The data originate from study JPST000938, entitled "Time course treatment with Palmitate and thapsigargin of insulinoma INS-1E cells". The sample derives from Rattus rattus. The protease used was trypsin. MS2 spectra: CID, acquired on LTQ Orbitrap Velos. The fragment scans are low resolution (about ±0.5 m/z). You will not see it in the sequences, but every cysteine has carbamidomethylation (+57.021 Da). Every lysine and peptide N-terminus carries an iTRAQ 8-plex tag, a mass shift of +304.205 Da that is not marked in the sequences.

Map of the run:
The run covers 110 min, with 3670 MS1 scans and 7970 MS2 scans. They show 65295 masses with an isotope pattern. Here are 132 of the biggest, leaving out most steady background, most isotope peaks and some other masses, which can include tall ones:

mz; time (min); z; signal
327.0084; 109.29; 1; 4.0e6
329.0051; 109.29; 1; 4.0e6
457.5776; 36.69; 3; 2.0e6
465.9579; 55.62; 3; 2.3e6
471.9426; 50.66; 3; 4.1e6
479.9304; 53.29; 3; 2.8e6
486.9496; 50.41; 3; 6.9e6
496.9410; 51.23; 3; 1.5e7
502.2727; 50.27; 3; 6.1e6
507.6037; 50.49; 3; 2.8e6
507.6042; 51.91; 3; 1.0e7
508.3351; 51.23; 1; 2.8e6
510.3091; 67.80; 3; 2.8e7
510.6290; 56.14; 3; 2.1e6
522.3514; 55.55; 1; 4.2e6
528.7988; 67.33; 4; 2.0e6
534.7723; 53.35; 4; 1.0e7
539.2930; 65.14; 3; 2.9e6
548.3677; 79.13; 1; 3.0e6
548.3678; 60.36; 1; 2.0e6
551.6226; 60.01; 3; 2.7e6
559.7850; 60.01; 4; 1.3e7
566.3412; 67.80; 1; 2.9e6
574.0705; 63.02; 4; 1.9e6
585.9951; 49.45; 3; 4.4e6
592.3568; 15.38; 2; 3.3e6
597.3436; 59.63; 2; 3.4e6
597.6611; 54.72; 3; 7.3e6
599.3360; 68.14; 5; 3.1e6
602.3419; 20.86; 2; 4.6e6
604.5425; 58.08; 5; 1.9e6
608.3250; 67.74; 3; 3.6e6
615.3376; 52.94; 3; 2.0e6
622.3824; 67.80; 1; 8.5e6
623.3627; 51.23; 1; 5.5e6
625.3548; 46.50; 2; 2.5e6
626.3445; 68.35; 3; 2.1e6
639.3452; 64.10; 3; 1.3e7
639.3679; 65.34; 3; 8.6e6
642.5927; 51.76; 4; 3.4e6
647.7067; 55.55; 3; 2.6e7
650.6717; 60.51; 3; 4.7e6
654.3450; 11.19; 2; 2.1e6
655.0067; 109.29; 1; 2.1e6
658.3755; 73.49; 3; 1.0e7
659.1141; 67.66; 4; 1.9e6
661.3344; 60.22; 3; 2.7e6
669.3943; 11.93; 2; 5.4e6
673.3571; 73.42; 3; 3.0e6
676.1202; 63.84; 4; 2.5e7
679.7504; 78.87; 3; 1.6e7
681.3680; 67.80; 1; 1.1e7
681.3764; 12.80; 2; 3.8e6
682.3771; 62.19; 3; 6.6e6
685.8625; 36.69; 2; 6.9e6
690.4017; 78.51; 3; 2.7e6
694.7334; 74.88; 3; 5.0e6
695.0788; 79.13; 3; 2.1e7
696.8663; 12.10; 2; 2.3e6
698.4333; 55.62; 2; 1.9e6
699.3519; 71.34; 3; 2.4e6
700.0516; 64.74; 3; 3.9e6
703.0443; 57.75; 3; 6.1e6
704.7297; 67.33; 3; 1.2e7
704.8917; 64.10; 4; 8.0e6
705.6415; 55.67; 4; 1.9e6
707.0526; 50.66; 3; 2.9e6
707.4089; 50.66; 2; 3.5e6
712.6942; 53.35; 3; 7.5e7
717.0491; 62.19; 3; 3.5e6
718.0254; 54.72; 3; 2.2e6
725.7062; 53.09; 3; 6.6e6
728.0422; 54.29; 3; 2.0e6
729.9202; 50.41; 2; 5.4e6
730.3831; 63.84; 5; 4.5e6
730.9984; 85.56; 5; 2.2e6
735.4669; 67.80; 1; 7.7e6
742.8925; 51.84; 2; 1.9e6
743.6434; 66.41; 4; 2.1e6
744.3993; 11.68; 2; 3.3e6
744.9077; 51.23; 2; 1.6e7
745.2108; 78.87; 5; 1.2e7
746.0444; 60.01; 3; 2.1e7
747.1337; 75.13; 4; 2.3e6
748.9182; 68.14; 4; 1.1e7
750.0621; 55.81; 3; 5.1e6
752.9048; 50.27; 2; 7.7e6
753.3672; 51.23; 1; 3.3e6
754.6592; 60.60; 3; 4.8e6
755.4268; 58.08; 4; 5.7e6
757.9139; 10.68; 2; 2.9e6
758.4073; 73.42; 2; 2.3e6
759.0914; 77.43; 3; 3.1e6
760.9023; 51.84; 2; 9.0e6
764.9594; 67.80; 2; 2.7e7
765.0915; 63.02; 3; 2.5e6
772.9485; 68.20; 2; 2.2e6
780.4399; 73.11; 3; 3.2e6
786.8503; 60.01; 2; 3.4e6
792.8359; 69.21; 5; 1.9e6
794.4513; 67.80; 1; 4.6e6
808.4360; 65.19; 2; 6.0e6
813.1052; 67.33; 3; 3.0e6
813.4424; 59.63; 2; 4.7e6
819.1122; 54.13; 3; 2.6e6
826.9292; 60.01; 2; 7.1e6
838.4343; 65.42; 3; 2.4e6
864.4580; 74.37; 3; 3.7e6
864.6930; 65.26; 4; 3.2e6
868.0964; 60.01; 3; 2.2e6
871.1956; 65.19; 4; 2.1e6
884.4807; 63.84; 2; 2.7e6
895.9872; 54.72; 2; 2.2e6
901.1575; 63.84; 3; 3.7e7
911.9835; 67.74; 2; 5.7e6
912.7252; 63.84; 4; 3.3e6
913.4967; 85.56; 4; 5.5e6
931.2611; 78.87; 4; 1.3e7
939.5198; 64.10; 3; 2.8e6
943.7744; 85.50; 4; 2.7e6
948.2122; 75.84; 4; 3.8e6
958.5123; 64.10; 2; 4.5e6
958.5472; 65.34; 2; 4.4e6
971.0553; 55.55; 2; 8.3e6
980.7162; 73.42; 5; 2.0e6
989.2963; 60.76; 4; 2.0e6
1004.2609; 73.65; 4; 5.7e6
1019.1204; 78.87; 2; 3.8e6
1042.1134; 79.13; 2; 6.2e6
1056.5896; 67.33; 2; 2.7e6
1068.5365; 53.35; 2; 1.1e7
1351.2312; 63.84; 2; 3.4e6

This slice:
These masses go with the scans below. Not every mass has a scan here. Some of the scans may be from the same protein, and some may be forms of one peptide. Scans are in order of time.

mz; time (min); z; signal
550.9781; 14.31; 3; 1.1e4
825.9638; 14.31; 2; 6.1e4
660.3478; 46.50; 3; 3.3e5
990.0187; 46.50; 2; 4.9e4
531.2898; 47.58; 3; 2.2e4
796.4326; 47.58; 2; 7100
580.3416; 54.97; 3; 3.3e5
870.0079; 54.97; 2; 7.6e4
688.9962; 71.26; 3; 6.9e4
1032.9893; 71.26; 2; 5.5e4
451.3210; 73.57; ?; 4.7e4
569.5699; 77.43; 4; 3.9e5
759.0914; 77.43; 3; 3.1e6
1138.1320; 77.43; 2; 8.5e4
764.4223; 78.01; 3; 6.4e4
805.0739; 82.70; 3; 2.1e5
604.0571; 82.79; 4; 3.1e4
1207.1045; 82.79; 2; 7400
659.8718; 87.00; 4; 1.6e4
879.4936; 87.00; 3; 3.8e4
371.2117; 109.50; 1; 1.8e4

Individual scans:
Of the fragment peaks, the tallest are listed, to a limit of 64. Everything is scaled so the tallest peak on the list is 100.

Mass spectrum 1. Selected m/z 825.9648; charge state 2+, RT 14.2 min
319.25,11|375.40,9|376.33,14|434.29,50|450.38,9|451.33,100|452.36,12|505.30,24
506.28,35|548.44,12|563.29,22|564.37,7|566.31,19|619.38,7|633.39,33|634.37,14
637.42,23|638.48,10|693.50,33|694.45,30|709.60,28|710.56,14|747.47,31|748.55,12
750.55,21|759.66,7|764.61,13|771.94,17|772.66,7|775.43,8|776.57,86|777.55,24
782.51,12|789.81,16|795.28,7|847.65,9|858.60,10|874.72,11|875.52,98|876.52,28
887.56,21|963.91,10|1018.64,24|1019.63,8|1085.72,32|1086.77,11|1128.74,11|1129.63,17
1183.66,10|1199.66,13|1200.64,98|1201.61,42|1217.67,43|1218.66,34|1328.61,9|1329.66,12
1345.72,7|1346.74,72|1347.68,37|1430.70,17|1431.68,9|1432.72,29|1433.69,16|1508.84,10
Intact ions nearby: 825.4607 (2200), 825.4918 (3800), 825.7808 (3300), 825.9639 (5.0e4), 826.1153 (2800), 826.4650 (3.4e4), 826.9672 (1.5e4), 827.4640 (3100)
Ion assignments: 451.33 y1 +K, 566.31 y2 +D, 776.57 y4 +PI, 1018.64 y6 +NQ, 1217.67 y8 +AQ, 434.29 b1 +E, 505.30 b2 +A, 633.39 b3 +Q, 747.47 b4 +N, 875.52 b5 +Q, 1085.72 b7 +PI, 1200.64 b8 +D, 548.44 y2-H2O, 759.66 y4-NH3, 887.56 y5-NH3, 1128.74 y7-H2O, 1129.63 y7-NH3, 1199.66 y8-H2O, 1183.66 b8-NH3, 452.36 y1 isotope, 634.37 b3 isotope, 748.55 b4 isotope, 777.55 y4 isotope, 876.52 b5 isotope, 1019.63 y6 isotope, 1086.77 b7 isotope, 1201.61 b8 isotope, 1218.66 y8 isotope
Possible peptides:
* EAQNQPIDK - almost certain, 99%
Protein: Cleavage stimulation factor subunit 3 (Cstf3, F1M4W7, Rattus norvegicus)

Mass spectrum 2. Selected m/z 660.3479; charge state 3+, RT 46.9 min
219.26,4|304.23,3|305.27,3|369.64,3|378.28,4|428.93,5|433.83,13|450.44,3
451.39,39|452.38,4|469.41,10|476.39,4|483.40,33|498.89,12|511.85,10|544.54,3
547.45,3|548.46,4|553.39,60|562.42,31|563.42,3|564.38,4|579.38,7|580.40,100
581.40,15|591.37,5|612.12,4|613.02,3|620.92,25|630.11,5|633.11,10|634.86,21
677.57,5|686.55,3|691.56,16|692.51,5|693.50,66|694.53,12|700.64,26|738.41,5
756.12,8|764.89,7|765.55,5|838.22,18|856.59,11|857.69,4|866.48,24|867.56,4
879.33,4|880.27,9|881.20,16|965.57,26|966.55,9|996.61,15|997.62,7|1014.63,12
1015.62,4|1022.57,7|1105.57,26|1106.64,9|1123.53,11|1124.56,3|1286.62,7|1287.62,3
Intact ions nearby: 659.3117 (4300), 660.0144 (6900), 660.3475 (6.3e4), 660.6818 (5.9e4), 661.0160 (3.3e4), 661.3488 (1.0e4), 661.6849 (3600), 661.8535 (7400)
Ion assignments: 451.39 y1 +K, 580.40 y2 +E, 693.50 y3 +I, 856.59 y4 +Y, 428.93 y4 2+, 1014.63 y6 +GT, 476.39 b2 +GN, 591.37 b3 +D, 738.41 b4 +M(ox), 866.48 b5 +Q, 433.83 b5 2+, 965.57 b6 +V, 483.40 b6 2+, 1022.57 b7 +G, 511.85 b7 2+, 1123.53 b8 +T, 562.42 b8 2+, 1286.62 b9 +Y, 700.64 b10 2+ +I, 764.89 b11 2+ +E, 996.61 y6-H2O, 498.89 y6-H2O 2+, 548.46 y7-H2O 2+, 1105.57 b8-H2O, 553.39 b8-H2O 2+, 634.86 b9-H2O 2+, 691.56 b10-H2O 2+, 452.38 y1 isotope, 581.40 y2 isotope, 694.53 y3 isotope, 857.69 y4 isotope, 867.56 b5 isotope, 966.55 b6 isotope, 1015.62 y6 isotope, 1106.64 b8-H2O isotope, 1124.56 b8 isotope, 1287.62 b9 isotope
Possible peptides:
* GNDM(ox)QVGTYIEK - almost certain, 99%
Protein: NADH-ubiquinone oxidoreductase 75 kDa subunit, mitochondrial (Ndufs1, Q66HF1, Rattus norvegicus)

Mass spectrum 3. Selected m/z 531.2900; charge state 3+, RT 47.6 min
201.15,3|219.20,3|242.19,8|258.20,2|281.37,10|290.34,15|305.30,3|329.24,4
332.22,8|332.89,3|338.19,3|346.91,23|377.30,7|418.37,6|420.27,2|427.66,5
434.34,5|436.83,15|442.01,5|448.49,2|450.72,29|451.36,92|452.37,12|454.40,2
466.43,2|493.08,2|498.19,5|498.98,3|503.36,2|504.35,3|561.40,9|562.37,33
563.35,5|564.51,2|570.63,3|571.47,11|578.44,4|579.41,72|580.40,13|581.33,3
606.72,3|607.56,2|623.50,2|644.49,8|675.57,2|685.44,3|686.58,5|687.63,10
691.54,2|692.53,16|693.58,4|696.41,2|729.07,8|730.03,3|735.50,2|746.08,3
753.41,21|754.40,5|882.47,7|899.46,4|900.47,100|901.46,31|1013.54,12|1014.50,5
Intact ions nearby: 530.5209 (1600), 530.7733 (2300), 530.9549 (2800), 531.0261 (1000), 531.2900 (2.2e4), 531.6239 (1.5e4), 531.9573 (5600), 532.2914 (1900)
Ion assignments: 451.36 y1 +K, 579.41 y2 +Q, 290.34 y2 2+, 692.53 y3 +L, 346.91 y3 2+, 420.27 y4 2+ +F, 696.41 b3 +EM(ox)D, 753.41 b4 +G, 377.30 b4 2+, 900.47 b5 +F, 450.72 b5 2+, 1013.54 b6 +L, 571.47 b7 2+ +Q, 561.40 y2-H2O, 882.47 b5-H2O, 562.37 b7-H2O 2+ or y2-NH3, 452.37 y1 isotope, 580.40 y2 isotope, 693.58 y3 isotope, 754.40 b4 isotope, 901.46 b5 isotope, 1014.50 b6 isotope
Possible peptides:
* EM(ox)DGFLQK - almost certain, 99%
Protein: Phosphomannomutase (Pmm2, B5DF46, Rattus norvegicus)

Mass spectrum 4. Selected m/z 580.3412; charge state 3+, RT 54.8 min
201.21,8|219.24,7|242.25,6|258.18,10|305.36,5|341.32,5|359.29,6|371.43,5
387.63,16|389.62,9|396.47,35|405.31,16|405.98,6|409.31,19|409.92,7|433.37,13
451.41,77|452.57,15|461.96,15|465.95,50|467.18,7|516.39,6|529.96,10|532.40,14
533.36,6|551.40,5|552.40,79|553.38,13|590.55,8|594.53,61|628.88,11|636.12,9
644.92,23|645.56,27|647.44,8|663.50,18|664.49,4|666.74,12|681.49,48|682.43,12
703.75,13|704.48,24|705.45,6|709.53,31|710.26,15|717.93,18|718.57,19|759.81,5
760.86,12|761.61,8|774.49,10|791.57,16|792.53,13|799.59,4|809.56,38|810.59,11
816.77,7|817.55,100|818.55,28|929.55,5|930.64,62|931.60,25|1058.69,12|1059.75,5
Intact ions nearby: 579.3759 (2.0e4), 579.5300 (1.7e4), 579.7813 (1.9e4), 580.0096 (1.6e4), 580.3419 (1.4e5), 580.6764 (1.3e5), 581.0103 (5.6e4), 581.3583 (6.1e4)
Ion assignments: 451.41 y1 +K, 552.40 y2 +T, 681.49 y3 +E, 341.32 y3 2+, 809.56 y4 +Q, 461.96 y5 2+ +I, 433.37 b1 +Q, 532.40 b2 +V, 647.44 b3 +D, 704.48 b4 +G, 817.55 b5 +L, 409.31 b5 2+, 930.64 b6 +I, 465.95 b6 2+, 1058.69 b7 +Q, 529.96 b7 2+, 594.53 b8 2+ +E, 663.50 y3-H2O, 791.57 y4-H2O, 799.59 b5-H2O, 636.12 b9-H2O 2+, 405.31 a1 or y4 2+, 644.92 b9 2+ or y9-H2O 2+, 452.57 y1 isotope, 533.36 b2 isotope, 553.38 y2 isotope, 682.43 y3 isotope, 705.45 b4 isotope, 810.59 y4 isotope, 818.55 b5 isotope, 931.60 b6 isotope, 1059.75 b7 isotope
Possible peptides:
* QVDGLIQETK - almost certain, 99%
Protein: WASH complex subunit 2 (Washc2, Q80X08, Rattus norvegicus)

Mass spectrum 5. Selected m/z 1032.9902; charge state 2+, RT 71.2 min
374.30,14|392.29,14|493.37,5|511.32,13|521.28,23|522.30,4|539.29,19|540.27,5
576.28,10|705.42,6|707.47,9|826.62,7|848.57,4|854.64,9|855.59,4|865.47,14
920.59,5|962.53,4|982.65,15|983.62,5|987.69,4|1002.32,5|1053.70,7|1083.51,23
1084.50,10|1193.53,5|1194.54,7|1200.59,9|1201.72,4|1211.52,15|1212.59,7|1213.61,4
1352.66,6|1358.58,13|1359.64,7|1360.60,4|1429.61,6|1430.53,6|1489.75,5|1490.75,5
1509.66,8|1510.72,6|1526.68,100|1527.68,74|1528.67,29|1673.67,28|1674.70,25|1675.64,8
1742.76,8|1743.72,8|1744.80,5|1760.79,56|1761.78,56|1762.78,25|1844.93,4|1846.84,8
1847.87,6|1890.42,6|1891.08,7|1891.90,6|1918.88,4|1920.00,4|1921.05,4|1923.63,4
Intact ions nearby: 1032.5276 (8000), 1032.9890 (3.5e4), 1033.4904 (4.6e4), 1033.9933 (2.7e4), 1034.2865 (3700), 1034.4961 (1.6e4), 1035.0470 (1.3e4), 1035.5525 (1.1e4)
Ion assignments: 576.28 y5, 705.42 y6 +E, 865.47 y7 +C, 1083.51 y9 +AF, 1211.52 y10 +Q, 1358.58 y11 +F, 1429.61 y12 +A, 1526.68 y13 +P, 1673.67 y14 +F, 392.29 b1 +S, 539.29 b2 +F, 707.47 b4 +PA, 854.64 b5 +F, 982.65 b6 +Q, 1053.70 b7 +A, 1200.59 b8 +F, 1489.75 b10 +CE, 1193.53 y10-H2O, 1194.54 y10-NH3, 1509.66 y13-NH3, 521.28 b2-H2O, 511.32 a2, 826.62 a5, 540.27 b2 isotope, 855.59 b5 isotope, 983.62 b6 isotope, 1084.50 y9 isotope, 1201.72 b8 isotope, 1212.59 y10 isotope, 1359.64 y11 isotope, 1430.53 y12 isotope, 1490.75 b10 isotope, 1510.72 y13-NH3 isotope, 1527.68 y13 isotope, 1674.70 y14 isotope
Possible peptides:
* SFPAFQAFCETQGDR - almost certain, 99%
Protein: Exosome complex component 10 (Exosc10, D4A1X2, Rattus norvegicus)

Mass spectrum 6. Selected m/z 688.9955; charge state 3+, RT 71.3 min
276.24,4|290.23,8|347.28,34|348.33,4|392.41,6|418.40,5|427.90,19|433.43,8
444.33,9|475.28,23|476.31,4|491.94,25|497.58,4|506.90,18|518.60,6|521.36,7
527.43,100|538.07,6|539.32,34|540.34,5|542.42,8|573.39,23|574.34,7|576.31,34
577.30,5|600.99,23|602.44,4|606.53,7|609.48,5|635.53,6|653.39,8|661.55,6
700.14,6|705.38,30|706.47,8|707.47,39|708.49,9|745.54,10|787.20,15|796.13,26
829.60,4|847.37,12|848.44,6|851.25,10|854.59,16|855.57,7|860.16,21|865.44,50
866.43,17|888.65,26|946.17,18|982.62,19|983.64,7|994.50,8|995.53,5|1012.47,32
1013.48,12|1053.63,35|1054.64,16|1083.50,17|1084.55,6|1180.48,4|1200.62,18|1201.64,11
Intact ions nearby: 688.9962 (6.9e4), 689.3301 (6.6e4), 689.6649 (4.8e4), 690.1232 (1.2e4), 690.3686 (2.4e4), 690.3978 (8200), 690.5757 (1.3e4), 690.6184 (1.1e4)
The same neutral mass as scan 5, at another charge and at about the same time. The peaks in common include scan 5's b5, b6, b7, b8, y5, y6, y7 and y9.
Ion assignments: 290.23 y2 +DR, 347.28 y3 +G, 475.28 y4 +Q, 576.31 y5 +T, 705.38 y6 +E, 865.44 y7 +C, 433.43 y7 2+, 1012.47 y8 +F, 506.90 y8 2+, 1083.50 y9 +A, 542.42 y9 2+, 606.53 y10 2+ +Q, 392.41 b1 +S, 539.32 b2 +F, 707.47 b4 +PA, 854.59 b5 +F, 427.90 b5 2+, 982.62 b6 +Q, 491.94 b6 2+, 1053.63 b7 +A, 527.43 b7 2+, 1200.62 b8 +F, 600.99 b8 2+, 745.54 b10 2+ +CE, 796.13 b11 2+ +T, 860.16 b12 2+ +Q, 888.65 b13 2+ +G, 946.17 b14 2+ +D, 847.37 y7-H2O, 994.50 y8-H2O, 521.36 b2-H2O, 787.20 b11-H2O 2+, 851.25 b12-H2O 2+, 476.31 y4 isotope, 540.34 b2 isotope, 577.30 y5 isotope, 706.47 y6 isotope, 708.49 b4 isotope, 848.44 y7-H2O isotope, 855.57 b5 isotope, 866.43 y7 isotope, 983.64 b6 isotope, 995.53 y8-H2O isotope, 1013.48 y8 isotope, 1054.64 b7 isotope, 1084.55 y9 isotope, 1201.64 b8 isotope
Possible peptides:
* SFPAFQAFCETQGDR - almost certain, 99%
Protein: Exosome complex component 10 (Exosc10, D4A1X2, Rattus norvegicus)

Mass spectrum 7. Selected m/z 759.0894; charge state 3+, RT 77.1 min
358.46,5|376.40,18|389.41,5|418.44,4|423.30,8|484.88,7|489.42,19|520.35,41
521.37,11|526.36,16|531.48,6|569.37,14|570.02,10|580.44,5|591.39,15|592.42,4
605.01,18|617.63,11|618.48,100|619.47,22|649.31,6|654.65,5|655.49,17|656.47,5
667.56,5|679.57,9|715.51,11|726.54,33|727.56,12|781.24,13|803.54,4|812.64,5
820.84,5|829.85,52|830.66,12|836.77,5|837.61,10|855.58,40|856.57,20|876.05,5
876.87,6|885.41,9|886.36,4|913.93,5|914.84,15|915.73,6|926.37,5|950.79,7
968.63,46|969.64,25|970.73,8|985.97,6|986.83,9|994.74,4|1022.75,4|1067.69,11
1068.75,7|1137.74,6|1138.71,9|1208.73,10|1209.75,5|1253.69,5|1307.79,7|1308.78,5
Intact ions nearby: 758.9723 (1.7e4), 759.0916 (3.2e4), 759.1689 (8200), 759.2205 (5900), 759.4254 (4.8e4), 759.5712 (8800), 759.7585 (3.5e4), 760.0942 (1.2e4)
Ion assignments: 389.41 y3 +TLR, 526.36 y4 +H, 655.49 y5 +E, 726.54 y6 +A, 855.58 y7 +E, 968.63 y8 +I, 484.88 y8 2+, 1067.69 y9 +V, 1138.71 y10 +A, 570.02 y10 2+, 1253.69 y11 +D, 781.24 y14 2+ +PPL, 829.85 y15 2+ +P, 950.79 y17 2+ +IE, 376.40 b1 +A, 489.42 b2 +I, 618.48 b3 +E, 715.51 b4 +P, 812.64 b5 +P, 1022.75 b7 +PL, 1137.74 b8 +D, 1208.73 b9 +A, 605.01 b9 2+, 1307.79 b10 +V, 654.65 b10 2+, 837.61 y7-H2O, 619.47 b3 isotope, 656.47 y5 isotope, 727.56 y6 isotope, 856.57 y7 isotope, 969.64 y8 isotope, 1068.75 y9 isotope, 1209.75 b9 isotope, 1308.78 b10 isotope
Possible peptides:
* AIEPPPLDAVIEAEHTLR - almost certain, 99%
Protein: ATP-dependent RNA helicase A (Dhx9, A0A8I6ABZ7, Rattus norvegicus)

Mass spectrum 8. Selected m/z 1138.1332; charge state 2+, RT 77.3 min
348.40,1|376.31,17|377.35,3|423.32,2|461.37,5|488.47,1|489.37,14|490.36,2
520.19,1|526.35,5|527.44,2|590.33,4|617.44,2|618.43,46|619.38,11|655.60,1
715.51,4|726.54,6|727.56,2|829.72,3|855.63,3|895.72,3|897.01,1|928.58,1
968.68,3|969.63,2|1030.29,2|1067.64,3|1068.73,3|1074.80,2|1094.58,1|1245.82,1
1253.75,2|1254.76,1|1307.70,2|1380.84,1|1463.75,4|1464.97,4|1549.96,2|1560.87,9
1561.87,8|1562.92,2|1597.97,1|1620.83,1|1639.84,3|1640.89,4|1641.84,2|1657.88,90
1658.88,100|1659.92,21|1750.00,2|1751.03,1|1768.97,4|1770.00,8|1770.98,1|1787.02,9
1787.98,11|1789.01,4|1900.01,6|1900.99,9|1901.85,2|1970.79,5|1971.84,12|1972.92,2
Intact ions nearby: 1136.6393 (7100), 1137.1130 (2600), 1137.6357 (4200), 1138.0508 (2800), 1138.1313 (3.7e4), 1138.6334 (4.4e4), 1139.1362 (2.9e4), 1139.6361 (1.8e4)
Same neutral mass as scan 7, at another charge and at about the same time. Recurring here: that scan's b4, y4, y6, y7, y8, y9, y11 and y15 2+.
Ion assignments: 526.35 y4, 726.54 y6 +AE, 855.63 y7 +E, 968.68 y8 +I, 1067.64 y9 +V, 1253.75 y11 +DA, 1463.75 y13 +PL, 1560.87 y14 +P, 1657.88 y15 +P, 829.72 y15 2+, 1787.02 y16 +E, 1900.01 y17 +I, 376.31 b1 +A, 489.37 b2 +I, 618.43 b3 +E, 715.51 b4 +P, 1549.96 b12, 1750.00 b14 +AE, 1639.84 y15-H2O, 1640.89 y15-NH3, 1768.97 y16-H2O, 1770.00 y16-NH3, 461.37 a2, 590.33 a3, 377.35 b1 isotope, 490.36 b2 isotope, 527.44 y4 isotope, 619.38 b3 isotope, 727.56 y6 isotope, 969.63 y8 isotope, 1068.73 y9 isotope, 1254.76 y11 isotope, 1561.87 y14 isotope, 1641.84 y15-NH3 isotope, 1658.88 y15 isotope, 1751.03 b14 isotope, 1770.98 y16-NH3 isotope, 1787.98 y16 isotope, 1900.99 y17 isotope
Possible peptides:
* AIEPPPLDAVIEAEHTLR - almost certain, 99%
Protein: ATP-dependent RNA helicase A (Dhx9, A0A8I6ABZ7, Rattus norvegicus)

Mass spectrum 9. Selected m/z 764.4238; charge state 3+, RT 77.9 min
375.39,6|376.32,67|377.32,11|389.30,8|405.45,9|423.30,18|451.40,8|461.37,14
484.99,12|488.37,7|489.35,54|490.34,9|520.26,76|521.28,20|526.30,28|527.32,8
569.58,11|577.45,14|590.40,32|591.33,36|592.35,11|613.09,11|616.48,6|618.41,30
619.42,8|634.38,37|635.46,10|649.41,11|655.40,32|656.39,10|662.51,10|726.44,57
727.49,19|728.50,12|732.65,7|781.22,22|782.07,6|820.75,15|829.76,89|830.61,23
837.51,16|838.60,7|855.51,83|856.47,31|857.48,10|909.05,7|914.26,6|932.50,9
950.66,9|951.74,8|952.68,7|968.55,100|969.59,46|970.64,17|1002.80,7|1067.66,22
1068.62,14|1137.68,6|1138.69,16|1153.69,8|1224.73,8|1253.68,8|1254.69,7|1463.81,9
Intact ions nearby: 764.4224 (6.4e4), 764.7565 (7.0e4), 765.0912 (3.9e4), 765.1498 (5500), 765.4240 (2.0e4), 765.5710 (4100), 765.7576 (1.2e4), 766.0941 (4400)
Ion assignments: none
Possible peptides: none found

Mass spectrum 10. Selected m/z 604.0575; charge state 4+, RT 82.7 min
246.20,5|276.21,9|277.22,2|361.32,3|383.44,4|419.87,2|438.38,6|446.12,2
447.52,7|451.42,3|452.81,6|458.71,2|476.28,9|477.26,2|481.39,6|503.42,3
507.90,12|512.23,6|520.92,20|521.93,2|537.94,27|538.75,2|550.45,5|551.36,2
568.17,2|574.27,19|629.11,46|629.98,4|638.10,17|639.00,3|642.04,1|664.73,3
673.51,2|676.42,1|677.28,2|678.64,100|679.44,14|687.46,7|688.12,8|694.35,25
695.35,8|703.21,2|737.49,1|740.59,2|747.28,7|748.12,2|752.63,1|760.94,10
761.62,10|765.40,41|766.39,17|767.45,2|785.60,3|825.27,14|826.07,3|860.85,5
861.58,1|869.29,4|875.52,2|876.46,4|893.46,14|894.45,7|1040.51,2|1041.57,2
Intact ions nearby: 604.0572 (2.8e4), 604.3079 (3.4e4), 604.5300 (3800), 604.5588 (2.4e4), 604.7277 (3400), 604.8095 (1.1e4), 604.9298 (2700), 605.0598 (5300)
Ion assignments: 246.20 y2 +AR, 361.32 y3 +D, 476.28 y4 +D, 694.35 y5 +W(diox), 765.40 y6 +A, 383.44 y6 2+, 893.46 y7 +Q, 520.92 y8 2+ +F, 481.39 b6 2+, 537.94 b7 2+ +L, 638.10 b9 2+ +LS, 687.46 b10 2+ +V, 760.94 b11 2+ +F, 825.27 b12 2+ +Q, 747.28 y6-H2O, 876.46 y7-NH3, 629.11 b9-H2O 2+, 678.64 b10-H2O 2+, 477.26 y4 isotope, 695.35 y5 isotope, 748.12 y6-H2O isotope, 766.39 y6 isotope, 894.45 y7 isotope
Possible peptides:
* FSDHVALLSVFQAW(diox)DDAR - highly likely, 90%
Protein: ATP-dependent RNA helicase A (Dhx9, A0A8I6ABZ7, Rattus norvegicus)

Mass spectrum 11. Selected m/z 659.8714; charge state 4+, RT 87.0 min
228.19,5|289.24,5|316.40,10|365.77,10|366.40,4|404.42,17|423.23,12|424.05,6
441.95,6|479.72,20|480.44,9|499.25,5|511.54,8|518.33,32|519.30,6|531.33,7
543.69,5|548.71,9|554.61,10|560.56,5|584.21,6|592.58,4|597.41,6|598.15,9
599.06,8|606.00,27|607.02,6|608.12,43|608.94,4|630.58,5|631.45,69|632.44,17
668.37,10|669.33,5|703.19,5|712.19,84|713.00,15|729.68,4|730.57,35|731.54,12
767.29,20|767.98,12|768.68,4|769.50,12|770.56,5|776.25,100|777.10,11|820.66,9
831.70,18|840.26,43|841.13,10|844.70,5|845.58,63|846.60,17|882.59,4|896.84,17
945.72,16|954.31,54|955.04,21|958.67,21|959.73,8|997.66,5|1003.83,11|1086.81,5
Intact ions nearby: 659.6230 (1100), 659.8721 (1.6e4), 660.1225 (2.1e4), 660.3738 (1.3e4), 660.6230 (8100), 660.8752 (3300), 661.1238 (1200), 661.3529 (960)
Ion assignments: 289.24 y2 +NR, 531.33 y4 +IE, 668.37 y5 +H, 769.50 y6 +T, 882.59 y7 +L, 997.66 y8 +D, 606.00 y10 2+ +NV, 712.19 y12 2+ +VI, 776.25 y13 2+ +Q, 840.26 y14 2+ +Q, 896.84 y15 2+ +L, 598.15 y15 3+, 954.31 y16 2+ +D, 1003.83 y17 2+ +V, 404.42 b1 +V, 518.33 b2 +N, 631.45 b3 +I, 316.40 b3 2+, 730.57 b4 +V, 365.77 b4 2+, 845.58 b5 +D, 958.67 b6 +L, 1086.81 b7 +Q, 608.12 b8 2+ +Q, 820.66 b12 2+, 519.30 b2 isotope, 632.44 b3 isotope, 669.33 y5 isotope, 731.54 b4 isotope, 770.56 y6 isotope, 846.60 b5 isotope, 959.73 b6 isotope
Possible peptides:
* VNIVDLQQVINVDLTHIENR - almost certain, 99%
Protein: E3 UFM1-protein ligase 1 (Ufl1, B2GV24, Rattus norvegicus)

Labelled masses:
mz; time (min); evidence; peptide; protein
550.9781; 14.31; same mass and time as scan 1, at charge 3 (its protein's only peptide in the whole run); EAQNQPIDK; Cstf3 (rests on one peptide)
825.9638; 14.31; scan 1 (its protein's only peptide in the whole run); EAQNQPIDK; Cstf3 (rests on one peptide)
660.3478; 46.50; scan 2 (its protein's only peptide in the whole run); GNDM(ox)QVGTYIEK; Ndufs1 (rests on one peptide)
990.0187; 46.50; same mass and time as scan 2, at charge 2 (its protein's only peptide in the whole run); GNDM(ox)QVGTYIEK; Ndufs1 (rests on one peptide)
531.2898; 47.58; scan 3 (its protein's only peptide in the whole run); EM(ox)DGFLQK; Pmm2 (rests on one peptide)
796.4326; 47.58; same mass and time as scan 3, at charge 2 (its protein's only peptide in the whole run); EM(ox)DGFLQK; Pmm2 (rests on one peptide)
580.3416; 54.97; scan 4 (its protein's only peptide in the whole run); QVDGLIQETK; Washc2 (rests on one peptide)
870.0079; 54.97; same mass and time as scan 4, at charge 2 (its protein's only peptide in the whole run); QVDGLIQETK; Washc2 (rests on one peptide)
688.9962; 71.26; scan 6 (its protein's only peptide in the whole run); SFPAFQAFCETQGDR; Exosc10 (rests on one peptide)
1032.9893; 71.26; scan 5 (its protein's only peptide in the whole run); SFPAFQAFCETQGDR; Exosc10 (rests on one peptide)
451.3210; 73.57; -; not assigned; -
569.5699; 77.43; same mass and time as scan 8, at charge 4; AIEPPPLDAVIEAEHTLR; Dhx9
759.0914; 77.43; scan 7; AIEPPPLDAVIEAEHTLR; Dhx9
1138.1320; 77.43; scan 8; AIEPPPLDAVIEAEHTLR; Dhx9
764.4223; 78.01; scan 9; not assigned; -
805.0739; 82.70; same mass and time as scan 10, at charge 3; FSDHVALLSVFQAW(diox)DDAR; Dhx9
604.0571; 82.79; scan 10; FSDHVALLSVFQAW(diox)DDAR; Dhx9
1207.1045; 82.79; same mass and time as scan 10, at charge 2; FSDHVALLSVFQAW(diox)DDAR; Dhx9
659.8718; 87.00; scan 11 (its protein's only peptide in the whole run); VNIVDLQQVINVDLTHIENR; Ufl1 (rests on one peptide)
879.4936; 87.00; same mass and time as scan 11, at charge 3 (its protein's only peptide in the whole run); VNIVDLQQVINVDLTHIENR; Ufl1 (rests on one peptide)
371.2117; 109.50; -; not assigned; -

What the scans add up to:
- Scans 7, 8 and 10: 2 peptides of ATP-dependent RNA helicase A (Dhx9, A0A8I6ABZ7, Rattus norvegicus). These scans cover residues 823-840 and 915-932 of its 1392 residues.